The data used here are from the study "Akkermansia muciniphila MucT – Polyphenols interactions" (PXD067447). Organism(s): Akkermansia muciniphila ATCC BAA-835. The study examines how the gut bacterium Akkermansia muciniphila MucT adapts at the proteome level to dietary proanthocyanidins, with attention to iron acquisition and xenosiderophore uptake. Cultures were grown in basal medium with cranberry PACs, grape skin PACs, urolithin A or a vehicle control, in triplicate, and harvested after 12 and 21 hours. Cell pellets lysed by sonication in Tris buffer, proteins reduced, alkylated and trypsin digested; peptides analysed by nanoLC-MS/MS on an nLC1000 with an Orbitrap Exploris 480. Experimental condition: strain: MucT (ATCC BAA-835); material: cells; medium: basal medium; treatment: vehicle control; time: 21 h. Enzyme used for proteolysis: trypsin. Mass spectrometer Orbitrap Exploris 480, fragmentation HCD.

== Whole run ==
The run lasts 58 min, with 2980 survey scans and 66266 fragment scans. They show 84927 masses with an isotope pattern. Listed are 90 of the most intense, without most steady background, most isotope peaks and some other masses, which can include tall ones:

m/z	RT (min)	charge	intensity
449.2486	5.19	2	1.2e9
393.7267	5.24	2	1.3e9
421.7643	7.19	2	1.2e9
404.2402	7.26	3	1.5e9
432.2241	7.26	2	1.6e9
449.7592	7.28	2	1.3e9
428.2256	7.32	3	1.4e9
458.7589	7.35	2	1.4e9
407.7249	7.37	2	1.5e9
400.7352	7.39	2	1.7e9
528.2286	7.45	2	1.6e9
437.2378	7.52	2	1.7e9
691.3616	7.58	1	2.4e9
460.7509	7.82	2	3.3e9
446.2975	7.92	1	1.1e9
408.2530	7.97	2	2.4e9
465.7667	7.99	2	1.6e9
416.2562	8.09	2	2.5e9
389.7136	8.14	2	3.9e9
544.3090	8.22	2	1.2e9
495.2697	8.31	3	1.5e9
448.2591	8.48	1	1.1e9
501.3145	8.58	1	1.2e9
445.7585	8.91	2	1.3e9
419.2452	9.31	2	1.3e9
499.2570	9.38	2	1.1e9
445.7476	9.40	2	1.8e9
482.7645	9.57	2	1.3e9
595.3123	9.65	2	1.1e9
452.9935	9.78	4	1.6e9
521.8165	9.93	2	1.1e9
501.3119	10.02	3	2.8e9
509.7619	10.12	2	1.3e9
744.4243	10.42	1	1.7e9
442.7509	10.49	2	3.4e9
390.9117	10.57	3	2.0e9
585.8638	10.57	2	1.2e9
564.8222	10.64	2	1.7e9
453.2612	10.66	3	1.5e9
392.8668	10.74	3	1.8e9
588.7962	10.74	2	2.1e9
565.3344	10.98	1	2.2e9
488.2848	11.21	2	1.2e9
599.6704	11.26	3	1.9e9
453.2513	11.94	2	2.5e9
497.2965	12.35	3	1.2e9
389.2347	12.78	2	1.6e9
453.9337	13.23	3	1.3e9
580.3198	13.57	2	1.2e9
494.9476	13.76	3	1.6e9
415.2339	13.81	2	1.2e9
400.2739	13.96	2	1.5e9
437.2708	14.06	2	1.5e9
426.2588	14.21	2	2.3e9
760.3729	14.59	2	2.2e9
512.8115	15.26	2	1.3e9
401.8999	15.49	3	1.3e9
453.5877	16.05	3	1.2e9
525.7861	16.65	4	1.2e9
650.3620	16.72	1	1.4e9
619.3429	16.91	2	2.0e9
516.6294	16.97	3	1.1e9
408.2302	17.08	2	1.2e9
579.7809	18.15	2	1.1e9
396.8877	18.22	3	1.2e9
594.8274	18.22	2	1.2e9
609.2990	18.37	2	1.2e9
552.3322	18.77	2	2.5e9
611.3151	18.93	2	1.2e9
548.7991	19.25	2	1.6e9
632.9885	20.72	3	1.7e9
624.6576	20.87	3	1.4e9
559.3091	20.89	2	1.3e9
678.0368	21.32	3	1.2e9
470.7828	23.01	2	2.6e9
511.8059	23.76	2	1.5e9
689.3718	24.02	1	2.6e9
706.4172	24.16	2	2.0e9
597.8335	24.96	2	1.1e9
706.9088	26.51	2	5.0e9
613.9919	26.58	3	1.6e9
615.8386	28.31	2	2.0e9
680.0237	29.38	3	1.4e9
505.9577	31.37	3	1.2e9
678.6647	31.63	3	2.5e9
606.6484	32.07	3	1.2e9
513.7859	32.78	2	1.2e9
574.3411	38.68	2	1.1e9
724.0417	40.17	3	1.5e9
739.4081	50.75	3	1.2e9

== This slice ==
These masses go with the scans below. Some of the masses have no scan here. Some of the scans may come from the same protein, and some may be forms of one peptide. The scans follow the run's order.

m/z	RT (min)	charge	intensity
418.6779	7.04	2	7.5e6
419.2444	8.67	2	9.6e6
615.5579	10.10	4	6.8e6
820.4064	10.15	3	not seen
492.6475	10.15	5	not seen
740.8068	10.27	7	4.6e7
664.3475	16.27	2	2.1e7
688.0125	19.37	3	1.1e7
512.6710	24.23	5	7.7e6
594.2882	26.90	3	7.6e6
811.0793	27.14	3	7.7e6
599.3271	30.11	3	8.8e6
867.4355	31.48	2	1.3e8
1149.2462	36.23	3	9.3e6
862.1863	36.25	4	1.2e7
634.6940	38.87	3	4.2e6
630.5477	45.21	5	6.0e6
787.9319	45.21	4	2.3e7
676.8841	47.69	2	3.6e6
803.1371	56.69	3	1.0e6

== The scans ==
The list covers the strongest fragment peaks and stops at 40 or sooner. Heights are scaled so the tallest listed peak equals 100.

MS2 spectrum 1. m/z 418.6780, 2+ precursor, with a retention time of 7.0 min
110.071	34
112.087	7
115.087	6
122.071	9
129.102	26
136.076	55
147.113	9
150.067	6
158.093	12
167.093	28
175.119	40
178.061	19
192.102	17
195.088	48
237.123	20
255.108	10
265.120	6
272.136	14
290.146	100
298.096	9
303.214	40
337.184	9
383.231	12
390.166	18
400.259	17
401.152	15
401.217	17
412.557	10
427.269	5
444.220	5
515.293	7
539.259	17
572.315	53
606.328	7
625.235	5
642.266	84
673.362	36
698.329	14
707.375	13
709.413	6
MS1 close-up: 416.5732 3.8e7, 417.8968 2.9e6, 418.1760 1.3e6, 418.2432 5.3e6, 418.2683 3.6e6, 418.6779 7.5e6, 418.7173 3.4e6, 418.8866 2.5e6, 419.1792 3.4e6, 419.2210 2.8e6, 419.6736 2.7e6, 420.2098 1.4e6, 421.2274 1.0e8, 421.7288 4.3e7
Suggested sequence: GHCSYNR
How sure: 99%
From: exo-alpha-sialidase (Amuc_1547, B2ULI1)
Identified fragments: 110.071 -> imm(H), 112.087 -> imm(R-17), 136.076 -> imm(Y), 158.093 -> y1-17, 167.093 -> a2, 175.119 -> y1, 195.088 -> b2, 272.136 -> y2-17, 298.096 -> b3, 390.166 -> y6^2, 539.259 -> y4, 625.235 -> y5-17, 642.266 -> y5

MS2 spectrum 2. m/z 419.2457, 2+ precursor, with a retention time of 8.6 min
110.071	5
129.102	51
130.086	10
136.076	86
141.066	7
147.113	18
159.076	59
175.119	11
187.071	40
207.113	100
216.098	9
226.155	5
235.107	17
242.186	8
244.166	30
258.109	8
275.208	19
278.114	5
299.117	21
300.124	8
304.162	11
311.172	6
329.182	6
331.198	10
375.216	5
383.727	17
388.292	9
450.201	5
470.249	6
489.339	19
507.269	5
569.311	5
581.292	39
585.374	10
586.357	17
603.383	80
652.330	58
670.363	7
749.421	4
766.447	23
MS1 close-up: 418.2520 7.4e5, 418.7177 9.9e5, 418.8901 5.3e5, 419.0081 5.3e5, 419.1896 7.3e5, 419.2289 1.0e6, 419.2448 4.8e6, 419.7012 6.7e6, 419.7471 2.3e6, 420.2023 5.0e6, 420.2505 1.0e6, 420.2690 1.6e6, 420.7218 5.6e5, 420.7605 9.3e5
Suggested sequence: not identified

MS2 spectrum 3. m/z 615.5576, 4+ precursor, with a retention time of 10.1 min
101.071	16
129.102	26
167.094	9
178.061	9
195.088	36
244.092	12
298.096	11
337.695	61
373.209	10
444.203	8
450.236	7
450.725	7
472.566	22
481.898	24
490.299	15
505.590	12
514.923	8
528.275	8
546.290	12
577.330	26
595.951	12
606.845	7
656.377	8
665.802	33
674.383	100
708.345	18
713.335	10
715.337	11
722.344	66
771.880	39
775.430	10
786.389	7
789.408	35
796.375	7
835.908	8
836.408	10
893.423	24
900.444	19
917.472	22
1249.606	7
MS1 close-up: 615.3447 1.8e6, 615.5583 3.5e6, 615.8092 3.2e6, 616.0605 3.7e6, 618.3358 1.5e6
Suggested sequence: GHCSYNRKPSAELVQDPSGGTKK
How sure: 90%
From: exo-alpha-sialidase (Amuc_1547, B2ULI1)
Identified fragments: 101.071 -> imm(Q), 129.102 -> y1-18, 167.094 -> a2, 195.088 -> b2, 244.092 -> int(QD), 298.096 -> b3, 337.695 -> y7^2, 444.203 -> b12^3, 450.236 -> y9-18^2, 450.725 -> y9-17^2, 481.898 -> b13^3, 490.299 -> y5, 514.923 -> b14^3, 528.275 -> int(PSGGTK), 577.330 -> y6, 595.951 -> b16^3, 656.377 -> y7-18, 665.802 -> b12^2, 674.383 -> y7, 713.335 -> b13-18^2, 722.344 -> b13^2, 771.880 -> b14^2, 789.408 -> y8, 835.908 -> b15^2, 836.408 -> b15^2 iso1, 893.423 -> b16^2, 900.444 -> y9-17, 917.472 -> y9

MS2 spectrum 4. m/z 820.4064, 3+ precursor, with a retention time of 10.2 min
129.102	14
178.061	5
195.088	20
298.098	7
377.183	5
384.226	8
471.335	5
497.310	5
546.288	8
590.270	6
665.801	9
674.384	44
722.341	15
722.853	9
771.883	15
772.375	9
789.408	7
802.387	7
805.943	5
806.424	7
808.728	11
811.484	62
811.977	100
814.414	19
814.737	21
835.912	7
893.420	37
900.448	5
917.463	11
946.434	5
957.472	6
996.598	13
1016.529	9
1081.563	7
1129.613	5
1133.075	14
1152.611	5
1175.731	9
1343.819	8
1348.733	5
The same neutral mass as scan 3, at another charge and at about the same time. Shared peaks include that scan's b12^2, b13^2, b14^2, b15^2, b16^2, y7, y8 and y9.
Suggested sequence: GHCSYNRKPSAELVQDPSGGTKK
How sure: 90%
From: exo-alpha-sialidase (Amuc_1547, B2ULI1)
Identified fragments: 129.102 -> y1-18, 195.088 -> b2, 298.098 -> b3, 384.226 -> int(KPSA), 665.801 -> b12^2, 674.384 -> y7, 722.341 -> b13^2, 771.883 -> b14^2, 772.375 -> y8-17, 789.408 -> y8, 814.414 -> p-18^3, 814.737 -> p-17^3, 835.912 -> b15^2, 893.420 -> b16^2, 900.448 -> y9-17, 917.463 -> y9, 946.434 -> b8, 1016.529 -> y10, 1081.563 -> y20^2, 1129.613 -> y11, 1133.075 -> y21^2

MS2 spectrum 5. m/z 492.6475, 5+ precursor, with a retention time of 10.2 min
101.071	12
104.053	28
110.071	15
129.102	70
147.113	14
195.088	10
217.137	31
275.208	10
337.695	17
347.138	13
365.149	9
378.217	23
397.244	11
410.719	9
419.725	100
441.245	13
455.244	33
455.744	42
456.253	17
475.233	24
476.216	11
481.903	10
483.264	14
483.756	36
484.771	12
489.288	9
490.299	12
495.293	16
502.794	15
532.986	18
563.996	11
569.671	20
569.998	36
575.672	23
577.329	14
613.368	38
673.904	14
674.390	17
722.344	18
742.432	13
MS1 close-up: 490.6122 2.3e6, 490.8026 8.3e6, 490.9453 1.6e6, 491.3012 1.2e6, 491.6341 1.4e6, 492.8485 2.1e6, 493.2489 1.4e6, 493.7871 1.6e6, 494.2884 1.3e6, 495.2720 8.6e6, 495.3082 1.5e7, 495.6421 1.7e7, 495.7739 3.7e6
Same neutral mass as scan 3, at another charge and at about the same time. The peaks in common include scan 3's b2, b13^2, b13^3, y5, y6, y7 and y7^2.
Suggested sequence: GHCSYNRKPSAELVQDPSGGTKK
How sure: 90%
From: exo-alpha-sialidase (Amuc_1547, B2ULI1)
Identified fragments: 101.071 -> imm(Q), 110.071 -> imm(H), 129.102 -> y1-18, 147.113 -> y1, 195.088 -> b2, 275.208 -> y2, 337.695 -> y7^2, 481.903 -> b13^3, 490.299 -> y5, 577.329 -> y6, 674.390 -> y7, 722.344 -> b13^2

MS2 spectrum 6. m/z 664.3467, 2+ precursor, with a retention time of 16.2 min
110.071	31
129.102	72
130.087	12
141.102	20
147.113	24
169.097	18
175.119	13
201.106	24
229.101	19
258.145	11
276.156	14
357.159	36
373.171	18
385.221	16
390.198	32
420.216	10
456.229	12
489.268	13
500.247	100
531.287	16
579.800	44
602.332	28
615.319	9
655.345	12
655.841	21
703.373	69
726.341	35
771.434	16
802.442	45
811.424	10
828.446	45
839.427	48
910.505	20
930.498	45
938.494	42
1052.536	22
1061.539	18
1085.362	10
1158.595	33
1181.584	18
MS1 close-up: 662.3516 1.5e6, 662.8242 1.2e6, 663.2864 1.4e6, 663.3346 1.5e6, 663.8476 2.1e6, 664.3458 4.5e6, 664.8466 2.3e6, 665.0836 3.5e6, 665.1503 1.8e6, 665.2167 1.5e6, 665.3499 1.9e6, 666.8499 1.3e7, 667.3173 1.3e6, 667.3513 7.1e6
Suggested sequence: RLDDPELVNEK
How sure: 99%
From: exo-alpha-sialidase (Amuc_1547, B2ULI1)
Identified fragments: 129.102 -> y1-18, 130.087 -> y1-17, 147.113 -> y1, 258.145 -> y2-18, 276.156 -> y2, 373.171 -> y3-17, 385.221 -> b3, 390.198 -> y3, 420.216 -> b7^2, 489.268 -> y4, 500.247 -> b4, 655.345 -> p-18^2, 726.341 -> b6, 811.424 -> y7-17, 828.446 -> y7, 839.427 -> b7, 910.505 -> a8, 938.494 -> b8, 1052.536 -> b9, 1181.584 -> b10

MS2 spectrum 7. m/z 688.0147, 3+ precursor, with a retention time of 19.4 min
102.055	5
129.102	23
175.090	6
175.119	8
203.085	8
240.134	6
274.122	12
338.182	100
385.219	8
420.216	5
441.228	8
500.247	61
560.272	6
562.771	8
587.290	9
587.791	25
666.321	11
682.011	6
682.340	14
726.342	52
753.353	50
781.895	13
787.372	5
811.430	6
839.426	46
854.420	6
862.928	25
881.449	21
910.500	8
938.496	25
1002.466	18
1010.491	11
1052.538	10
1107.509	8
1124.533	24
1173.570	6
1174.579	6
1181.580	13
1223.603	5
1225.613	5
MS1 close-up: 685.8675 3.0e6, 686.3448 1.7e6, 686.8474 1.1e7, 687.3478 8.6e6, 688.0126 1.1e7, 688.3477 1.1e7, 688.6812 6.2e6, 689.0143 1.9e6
Against scan 6, this peptide measures about 734.34 Da heavier. Recurring here: that scan's b3, b4, b6, b7, b7^2, b8, b9 and b10. Moved by the same mass: scan 6's y1 to 881.449 (y7 here), y2 to 1010.491 (y8 here), y3 to 1124.533 (y9 here), y4 to 1223.603 (y10 here).
Suggested sequence: RLDDPELVNEKSNVDYR
How sure: 99%
From: exo-alpha-sialidase (Amuc_1547, B2ULI1)
Identified fragments: 102.055 -> imm(E), 175.119 -> y1, 338.182 -> y2, 385.219 -> b3, 420.216 -> b7^2, 441.228 -> y7^2, 500.247 -> b4, 562.771 -> y9^2, 666.321 -> y5, 682.011 -> p-18^3, 682.340 -> p-17^3, 726.342 -> b6, 753.353 -> y6, 781.895 -> y13^2, 811.430 -> a7, 839.426 -> b7, 854.420 -> b15-17^2, 862.928 -> b15^2, 881.449 -> y7, 910.500 -> a8, 938.496 -> b8, 1010.491 -> y8, 1052.538 -> b9, 1107.509 -> y9-17, 1124.533 -> y9, 1181.580 -> b10, 1223.603 -> y10

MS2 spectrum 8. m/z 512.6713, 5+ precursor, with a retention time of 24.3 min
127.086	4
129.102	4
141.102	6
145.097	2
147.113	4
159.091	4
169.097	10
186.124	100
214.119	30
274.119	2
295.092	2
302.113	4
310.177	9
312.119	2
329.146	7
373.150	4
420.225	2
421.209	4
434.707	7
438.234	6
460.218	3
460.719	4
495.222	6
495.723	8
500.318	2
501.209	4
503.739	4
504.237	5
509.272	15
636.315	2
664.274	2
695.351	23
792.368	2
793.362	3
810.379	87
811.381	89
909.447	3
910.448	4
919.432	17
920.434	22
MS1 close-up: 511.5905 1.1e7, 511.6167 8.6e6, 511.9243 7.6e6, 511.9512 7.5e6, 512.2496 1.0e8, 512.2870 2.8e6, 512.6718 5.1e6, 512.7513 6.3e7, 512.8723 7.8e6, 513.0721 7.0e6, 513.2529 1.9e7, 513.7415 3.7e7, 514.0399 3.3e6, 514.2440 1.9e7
Suggested sequence: ATQTGKDLDSQWTIHTYIPQKK
How sure: 60%
From: exo-alpha-sialidase (Amuc_1547, B2ULI1), if the peptide is right
Identified fragments: 129.102 -> y1-18, 145.097 -> a2, 147.113 -> y1, 159.091 -> imm(W), 500.318 -> y4, 509.272 -> p-17^5
Probable co-eluting peptide: NVDWAQYK [z=2] - 214.119 -> b2, 310.177 -> y2, 329.146 -> b3, 438.234 -> y3, 695.351 -> y5, 810.379 -> y6, 909.447 -> y7

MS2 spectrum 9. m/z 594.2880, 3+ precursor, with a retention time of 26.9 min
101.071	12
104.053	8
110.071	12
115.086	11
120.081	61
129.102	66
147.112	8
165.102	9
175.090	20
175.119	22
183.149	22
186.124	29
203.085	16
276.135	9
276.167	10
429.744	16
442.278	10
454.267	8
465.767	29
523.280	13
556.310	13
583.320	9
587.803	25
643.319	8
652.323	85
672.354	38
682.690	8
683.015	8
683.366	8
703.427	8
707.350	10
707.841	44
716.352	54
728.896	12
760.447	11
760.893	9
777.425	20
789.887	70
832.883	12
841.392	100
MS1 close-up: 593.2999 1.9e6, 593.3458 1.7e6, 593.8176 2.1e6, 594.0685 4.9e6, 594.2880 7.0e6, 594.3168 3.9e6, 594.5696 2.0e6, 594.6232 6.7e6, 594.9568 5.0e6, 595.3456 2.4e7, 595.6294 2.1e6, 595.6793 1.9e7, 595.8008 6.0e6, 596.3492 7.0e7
Suggested sequence: VCFQEEDFNRAPGLR
How sure: 99%
From: SLA1 homology domain-containing protein (Amuc_0137, B2ULT7)
Identified fragments: 101.071 -> imm(Q), 120.081 -> imm(F), 175.090 -> a2, 175.119 -> y1, 203.085 -> b2, 276.135 -> int(FQ), 442.278 -> y4, 465.767 -> y8^2, 523.280 -> y9^2, 587.803 -> y10^2, 643.319 -> y11-18^2, 652.323 -> y11^2, 707.350 -> y12-18^2, 707.841 -> y12-17^2, 716.352 -> y12^2, 789.887 -> y13^2, 832.883 -> y14-17^2, 841.392 -> y14^2

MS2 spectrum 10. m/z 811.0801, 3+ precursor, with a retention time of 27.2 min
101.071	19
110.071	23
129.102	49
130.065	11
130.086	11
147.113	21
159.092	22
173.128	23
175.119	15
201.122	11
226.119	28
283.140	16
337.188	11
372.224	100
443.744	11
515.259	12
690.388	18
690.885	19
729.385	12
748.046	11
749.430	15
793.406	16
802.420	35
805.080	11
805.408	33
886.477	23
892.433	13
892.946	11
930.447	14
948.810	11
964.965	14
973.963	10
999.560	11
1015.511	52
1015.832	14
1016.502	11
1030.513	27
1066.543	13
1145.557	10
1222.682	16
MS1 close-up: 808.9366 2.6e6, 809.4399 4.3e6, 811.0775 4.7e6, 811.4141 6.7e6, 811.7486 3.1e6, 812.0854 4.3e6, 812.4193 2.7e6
Suggested sequence: ATQTGKDLDSQWTIHTYIPQK
How sure: 99%
From: exo-alpha-sialidase (Amuc_1547, B2ULI1)
Identified fragments: 101.071 -> imm(Q), 110.071 -> imm(H), 129.102 -> y1-18, 130.086 -> y1-17, 147.113 -> y1, 159.092 -> imm(W), 226.119 -> int(PQ), 283.140 -> b3-18, 372.224 -> y3, 443.744 -> y7^2, 515.259 -> int(IHTY), 749.430 -> y6, 805.080 -> p-18^3, 805.408 -> p-17^3, 886.477 -> y7, 892.433 -> b16^2, 930.447 -> b9, 964.965 -> b17-18^2, 973.963 -> b17^2, 999.560 -> y8, 1015.511 -> y17^2, 1030.513 -> b18^2, 1145.557 -> b11

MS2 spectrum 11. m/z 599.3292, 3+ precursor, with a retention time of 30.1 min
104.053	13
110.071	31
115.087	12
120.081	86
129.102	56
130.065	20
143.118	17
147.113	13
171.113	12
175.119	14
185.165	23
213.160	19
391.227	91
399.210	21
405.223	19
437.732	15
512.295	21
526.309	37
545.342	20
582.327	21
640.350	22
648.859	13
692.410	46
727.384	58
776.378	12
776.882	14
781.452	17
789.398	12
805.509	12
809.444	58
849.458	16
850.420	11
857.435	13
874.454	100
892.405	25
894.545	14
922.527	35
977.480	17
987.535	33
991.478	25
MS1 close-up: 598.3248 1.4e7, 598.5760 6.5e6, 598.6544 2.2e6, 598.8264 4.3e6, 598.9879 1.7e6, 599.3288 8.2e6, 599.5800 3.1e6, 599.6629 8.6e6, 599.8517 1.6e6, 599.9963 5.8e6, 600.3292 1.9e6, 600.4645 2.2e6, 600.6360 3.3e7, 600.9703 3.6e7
Suggested sequence: AALRNPWIFSQLHSR
How sure: 99%
From: tRNA-dihydrouridine synthase (Amuc_1645, B2UM21)
Identified fragments: 110.071 -> imm(H), 115.087 -> a2, 120.081 -> imm(F), 175.119 -> y1, 399.210 -> y3, 405.223 -> b7^2, 437.732 -> y7^2, 512.295 -> y4, 526.309 -> b5, 640.350 -> y5, 727.384 -> y6, 781.452 -> a7, 809.444 -> b7, 857.435 -> y7-17, 874.454 -> y7, 922.527 -> b8, 987.535 -> y8

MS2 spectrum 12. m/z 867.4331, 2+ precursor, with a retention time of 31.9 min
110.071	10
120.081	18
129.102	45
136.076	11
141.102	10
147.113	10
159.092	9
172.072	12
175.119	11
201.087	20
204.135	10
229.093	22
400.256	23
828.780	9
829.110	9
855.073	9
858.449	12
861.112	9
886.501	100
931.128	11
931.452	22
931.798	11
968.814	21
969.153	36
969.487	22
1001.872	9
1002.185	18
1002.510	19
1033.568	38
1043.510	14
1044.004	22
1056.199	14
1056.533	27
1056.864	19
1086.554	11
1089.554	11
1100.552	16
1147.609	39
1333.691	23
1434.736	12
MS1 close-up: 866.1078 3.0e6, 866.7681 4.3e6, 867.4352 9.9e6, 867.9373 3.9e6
Suggested sequence: NGGATWNFPNGTTGLVK
How sure: 99%
From: exo-alpha-sialidase (Amuc_1547, B2ULI1)
Identified fragments: 120.081 -> imm(F), 129.102 -> y1-18, 147.113 -> y1, 159.092 -> imm(W), 172.072 -> b2, 229.093 -> b3, 886.501 -> y9, 1033.568 -> y10, 1147.609 -> y11, 1333.691 -> y12, 1434.736 -> y13

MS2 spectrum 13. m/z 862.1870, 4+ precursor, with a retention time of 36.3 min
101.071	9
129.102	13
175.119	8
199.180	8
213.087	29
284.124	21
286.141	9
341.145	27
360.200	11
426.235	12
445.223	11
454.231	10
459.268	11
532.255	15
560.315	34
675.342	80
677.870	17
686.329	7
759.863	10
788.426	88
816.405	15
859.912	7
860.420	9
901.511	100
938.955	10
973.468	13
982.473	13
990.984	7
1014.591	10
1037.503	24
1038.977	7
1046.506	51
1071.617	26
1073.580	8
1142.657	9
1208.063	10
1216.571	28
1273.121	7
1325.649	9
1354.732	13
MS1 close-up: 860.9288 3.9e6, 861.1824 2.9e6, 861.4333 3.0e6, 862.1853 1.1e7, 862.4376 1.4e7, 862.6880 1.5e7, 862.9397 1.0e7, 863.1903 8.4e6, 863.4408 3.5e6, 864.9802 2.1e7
Suggested sequence: MANKSPNGASYIHFISTGSQPDAGILLDTVNAR
How sure: 99%
From: exo-alpha-sialidase (Amuc_1547, B2ULI1)
Identified fragments: 101.071 -> imm(Q), 175.119 -> y1, 213.087 -> int(PD), 284.124 -> int(PDA), 341.145 -> int(QPD), 360.200 -> y3, 445.223 -> b4, 454.231 -> int(PDAGI), 459.268 -> y4, 532.255 -> b5, 560.315 -> y5, 675.342 -> y6, 677.870 -> y13^2, 686.329 -> b13^2, 759.863 -> b14^2, 788.426 -> y7, 816.405 -> b15^2, 901.511 -> y8, 938.955 -> b18^2, 973.468 -> b19-18^2, 982.473 -> b19^2, 1014.591 -> y9, 1037.503 -> b20-18^2, 1046.506 -> b20^2, 1071.617 -> y10, 1142.657 -> y11, 1208.063 -> b24-17^2, 1216.571 -> b24^2, 1273.121 -> b25^2, 1354.732 -> y13

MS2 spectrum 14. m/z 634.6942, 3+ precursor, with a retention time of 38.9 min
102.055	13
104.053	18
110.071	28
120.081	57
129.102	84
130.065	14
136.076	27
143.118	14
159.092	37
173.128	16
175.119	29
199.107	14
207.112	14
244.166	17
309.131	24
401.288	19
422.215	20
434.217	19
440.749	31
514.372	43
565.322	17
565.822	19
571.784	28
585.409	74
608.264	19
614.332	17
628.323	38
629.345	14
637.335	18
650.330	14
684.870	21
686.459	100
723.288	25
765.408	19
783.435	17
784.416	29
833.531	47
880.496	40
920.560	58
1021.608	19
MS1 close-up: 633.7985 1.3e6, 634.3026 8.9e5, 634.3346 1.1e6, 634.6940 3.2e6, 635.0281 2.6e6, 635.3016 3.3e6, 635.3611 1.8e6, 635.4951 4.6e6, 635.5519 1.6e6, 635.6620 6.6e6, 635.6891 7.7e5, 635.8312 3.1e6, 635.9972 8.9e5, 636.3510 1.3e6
Suggested sequence: NGHLKFSPTSFTALLLR
How sure: 99%
From: SLA1 homology domain-containing protein (Amuc_0137, B2ULT7)
Identified fragments: 110.071 -> imm(H), 120.081 -> imm(F), 175.119 -> y1, 199.107 -> int(PT), 309.131 -> b3, 401.288 -> y3, 422.215 -> b4, 514.372 -> y4, 585.409 -> y5, 650.330 -> b12-18^2, 686.459 -> y6, 784.416 -> b7, 833.531 -> y7, 920.560 -> y8, 1021.608 -> y9

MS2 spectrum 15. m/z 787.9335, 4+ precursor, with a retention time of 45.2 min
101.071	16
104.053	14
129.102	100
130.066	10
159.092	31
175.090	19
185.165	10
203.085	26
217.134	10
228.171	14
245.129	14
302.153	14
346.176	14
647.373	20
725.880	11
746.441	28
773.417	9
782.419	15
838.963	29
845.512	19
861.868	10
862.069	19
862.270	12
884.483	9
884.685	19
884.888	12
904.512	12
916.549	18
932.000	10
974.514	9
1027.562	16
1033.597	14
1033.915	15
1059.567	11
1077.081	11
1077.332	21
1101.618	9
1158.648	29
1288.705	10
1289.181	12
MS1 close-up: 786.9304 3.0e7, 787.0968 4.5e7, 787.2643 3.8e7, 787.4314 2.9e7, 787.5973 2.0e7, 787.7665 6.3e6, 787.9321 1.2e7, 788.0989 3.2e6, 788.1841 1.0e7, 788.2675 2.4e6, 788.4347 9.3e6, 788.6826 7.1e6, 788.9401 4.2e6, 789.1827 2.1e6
Suggested sequence: KVPFTPGAWHEISLLWQGGQAVVSLDGKK
How sure: 90%
From: exo-alpha-sialidase (Amuc_1547, B2ULI1)
Identified fragments: 101.071 -> imm(Q), 129.102 -> y1-18, 159.092 -> imm(W), 217.134 -> int(PF-28), 228.171 -> b2, 245.129 -> int(PF), 346.176 -> int(PFT), 647.373 -> y6, 725.880 -> b13^2, 746.441 -> y7, 773.417 -> b14-18^2, 782.419 -> b14^2, 838.963 -> b15^2, 845.512 -> y8, 884.483 -> y17-18^2, 916.549 -> y9, 932.000 -> b16^2, 974.514 -> y27^3, 1101.618 -> y11, 1158.648 -> y12

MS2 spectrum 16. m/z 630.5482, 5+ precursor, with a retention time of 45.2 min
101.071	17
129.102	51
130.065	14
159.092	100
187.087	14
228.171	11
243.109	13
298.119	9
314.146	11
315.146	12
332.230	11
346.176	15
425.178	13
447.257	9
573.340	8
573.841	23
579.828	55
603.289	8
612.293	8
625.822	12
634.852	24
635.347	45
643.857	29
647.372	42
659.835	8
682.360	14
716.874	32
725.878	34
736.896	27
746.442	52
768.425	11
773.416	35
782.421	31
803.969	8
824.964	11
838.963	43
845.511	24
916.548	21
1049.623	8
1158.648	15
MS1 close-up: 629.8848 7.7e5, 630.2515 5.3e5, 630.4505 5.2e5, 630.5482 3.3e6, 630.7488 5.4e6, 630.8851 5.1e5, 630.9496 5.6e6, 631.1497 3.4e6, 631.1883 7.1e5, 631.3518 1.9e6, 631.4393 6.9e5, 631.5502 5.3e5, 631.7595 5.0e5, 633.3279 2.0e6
Same neutral mass as scan 15, at another charge and at about the same time. Shared peaks include that scan's b13^2, b14^2, b15^2, y6, y7, y8, y9 and y12.
Suggested sequence: KVPFTPGAWHEISLLWQGGQAVVSLDGKK
How sure: 99%
From: exo-alpha-sialidase (Amuc_1547, B2ULI1)
Identified fragments: 101.071 -> imm(Q), 129.102 -> y1-18, 159.092 -> imm(W), 228.171 -> b2, 243.109 -> int(QGG), 314.146 -> int(GGQA), 315.146 -> int(WQ), 332.230 -> y3, 346.176 -> int(PFT), 447.257 -> y4, 573.340 -> b5, 579.828 -> y12^2, 625.822 -> b11^2, 634.852 -> y13-18^2, 635.347 -> y13-17^2, 643.857 -> y13^2, 647.372 -> y6, 682.360 -> b12^2, 716.874 -> b13-18^2, 725.878 -> b13^2, 736.896 -> y14^2, 746.442 -> y7, 773.416 -> b14-18^2, 782.421 -> b14^2, 838.963 -> b15^2, 845.511 -> y8, 916.548 -> y9, 1158.648 -> y12

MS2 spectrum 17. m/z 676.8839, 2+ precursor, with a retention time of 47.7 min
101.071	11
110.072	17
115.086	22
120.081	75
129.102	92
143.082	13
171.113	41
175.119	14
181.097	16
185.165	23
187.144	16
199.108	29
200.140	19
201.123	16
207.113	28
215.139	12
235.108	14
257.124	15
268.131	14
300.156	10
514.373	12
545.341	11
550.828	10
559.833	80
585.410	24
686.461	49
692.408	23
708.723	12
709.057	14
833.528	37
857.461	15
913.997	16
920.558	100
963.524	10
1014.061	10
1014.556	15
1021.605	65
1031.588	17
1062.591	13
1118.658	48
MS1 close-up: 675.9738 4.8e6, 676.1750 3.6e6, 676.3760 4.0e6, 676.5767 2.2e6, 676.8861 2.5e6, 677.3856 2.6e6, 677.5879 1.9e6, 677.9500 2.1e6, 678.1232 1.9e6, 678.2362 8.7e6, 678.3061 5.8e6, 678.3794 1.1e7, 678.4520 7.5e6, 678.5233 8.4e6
Relative to scan 14, this peptide measures about 549.31 Da lighter. Shared peaks include scan 14's y1, y4, y5, y6, y7, y8 and y9. Shifted by that mass: scan 14's b7 to 235.108 (b2 here).
Suggested sequence: FSPTSFTALLLR
How sure: 99%
From: SLA1 homology domain-containing protein (Amuc_0137, B2ULT7)
Identified fragments: 120.081 -> imm(F), 171.113 -> int(PT-28), 175.119 -> y1, 181.097 -> int(PT-18), 199.108 -> int(PT), 207.113 -> a2, 235.108 -> b2, 514.373 -> y4, 550.828 -> y10-18^2, 559.833 -> y10^2, 585.410 -> y5, 686.461 -> y6, 833.528 -> y7, 920.558 -> y8, 1021.605 -> y9, 1118.658 -> y10

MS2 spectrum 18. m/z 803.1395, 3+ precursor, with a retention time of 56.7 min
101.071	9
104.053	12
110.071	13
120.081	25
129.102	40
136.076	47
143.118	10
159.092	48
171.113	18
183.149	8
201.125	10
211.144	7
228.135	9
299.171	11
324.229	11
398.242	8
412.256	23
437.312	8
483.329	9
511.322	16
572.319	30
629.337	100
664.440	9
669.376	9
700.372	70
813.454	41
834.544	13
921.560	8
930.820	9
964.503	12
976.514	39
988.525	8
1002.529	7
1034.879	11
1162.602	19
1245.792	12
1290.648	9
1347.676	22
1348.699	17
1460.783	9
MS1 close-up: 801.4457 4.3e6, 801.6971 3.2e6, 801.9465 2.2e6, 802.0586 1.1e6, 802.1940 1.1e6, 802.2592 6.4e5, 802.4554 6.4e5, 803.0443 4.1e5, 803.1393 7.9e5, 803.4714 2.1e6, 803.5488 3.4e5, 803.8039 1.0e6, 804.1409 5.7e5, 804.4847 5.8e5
Suggested sequence: VAVGALPLILLGGAWYLAGPQTAR
How sure: 90%
From: Eight transmembrane protein EpsH (Amuc_1470, B2UL19)
Identified fragments: 101.071 -> imm(Q), 136.076 -> imm(Y), 143.118 -> a2, 159.092 -> imm(W), 171.113 -> b2, 183.149 -> int(LP-28), 211.144 -> int(LP), 228.135 -> int(AVG), 299.171 -> int(AVGA), 324.229 -> int(LPL), 398.242 -> b5, 437.312 -> int(LPLI), 483.329 -> a6, 511.322 -> b6, 572.319 -> y5, 629.337 -> y6, 700.372 -> y7, 813.454 -> y8, 834.544 -> b9, 976.514 -> y9, 1162.602 -> y10, 1245.792 -> b14, 1290.648 -> y12, 1347.676 -> y13, 1460.783 -> y14

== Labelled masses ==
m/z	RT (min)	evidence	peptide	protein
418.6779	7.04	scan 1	GHCSYNR	exo-alpha-sialidase (B2ULI1)
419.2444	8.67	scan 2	not assigned	-
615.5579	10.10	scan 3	GHCSYNRKPSAELVQDPSGGTKK	exo-alpha-sialidase (B2ULI1)
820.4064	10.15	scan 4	GHCSYNRKPSAELVQDPSGGTKK	exo-alpha-sialidase (B2ULI1)
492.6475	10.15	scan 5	GHCSYNRKPSAELVQDPSGGTKK	exo-alpha-sialidase (B2ULI1)
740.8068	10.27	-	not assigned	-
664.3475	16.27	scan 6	RLDDPELVNEK	exo-alpha-sialidase (B2ULI1)
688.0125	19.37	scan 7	RLDDPELVNEKSNVDYR	exo-alpha-sialidase (B2ULI1)
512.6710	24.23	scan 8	ATQTGKDLDSQWTIHTYIPQKK (uncertain)	exo-alpha-sialidase (B2ULI1), if the peptide is right
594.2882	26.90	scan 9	VCFQEEDFNRAPGLR	SLA1 homology domain-containing protein (B2ULT7)
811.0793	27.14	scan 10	ATQTGKDLDSQWTIHTYIPQK	exo-alpha-sialidase (B2ULI1)
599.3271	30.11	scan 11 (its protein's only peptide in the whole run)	AALRNPWIFSQLHSR	tRNA-dihydrouridine synthase (B2UM21) (rests on one peptide)
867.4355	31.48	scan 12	NGGATWNFPNGTTGLVK	exo-alpha-sialidase (B2ULI1)
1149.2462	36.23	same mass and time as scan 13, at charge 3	MANKSPNGASYIHFISTGSQPDAGILLDTVNAR	exo-alpha-sialidase (B2ULI1)
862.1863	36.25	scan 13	MANKSPNGASYIHFISTGSQPDAGILLDTVNAR	exo-alpha-sialidase (B2ULI1)
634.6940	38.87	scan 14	NGHLKFSPTSFTALLLR	SLA1 homology domain-containing protein (B2ULT7)
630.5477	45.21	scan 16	KVPFTPGAWHEISLLWQGGQAVVSLDGKK	exo-alpha-sialidase (B2ULI1)
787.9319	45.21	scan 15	KVPFTPGAWHEISLLWQGGQAVVSLDGKK	exo-alpha-sialidase (B2ULI1)
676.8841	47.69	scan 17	FSPTSFTALLLR	SLA1 homology domain-containing protein (B2ULT7)
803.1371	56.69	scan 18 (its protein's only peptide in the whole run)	VAVGALPLILLGGAWYLAGPQTAR	Eight transmembrane protein EpsH (B2UL19) (rests on one peptide)

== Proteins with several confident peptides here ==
- Scans 1, 3, 4, 5, 6, 7, 10, 12, 13, 15 and 16: 8 peptides of exo-alpha-sialidase (Amuc_1547, B2ULI1). These scans cover residues 388-408, 410-432, 438-471, 527-555 and 561-593 of its 595 residues. Scan 8 may belong here too.
- Scans 9, 14 and 17: 3 peptides of SLA1 homology domain-containing protein (Amuc_0137, B2ULT7). These scans cover residues 241-272 of its 456 residues.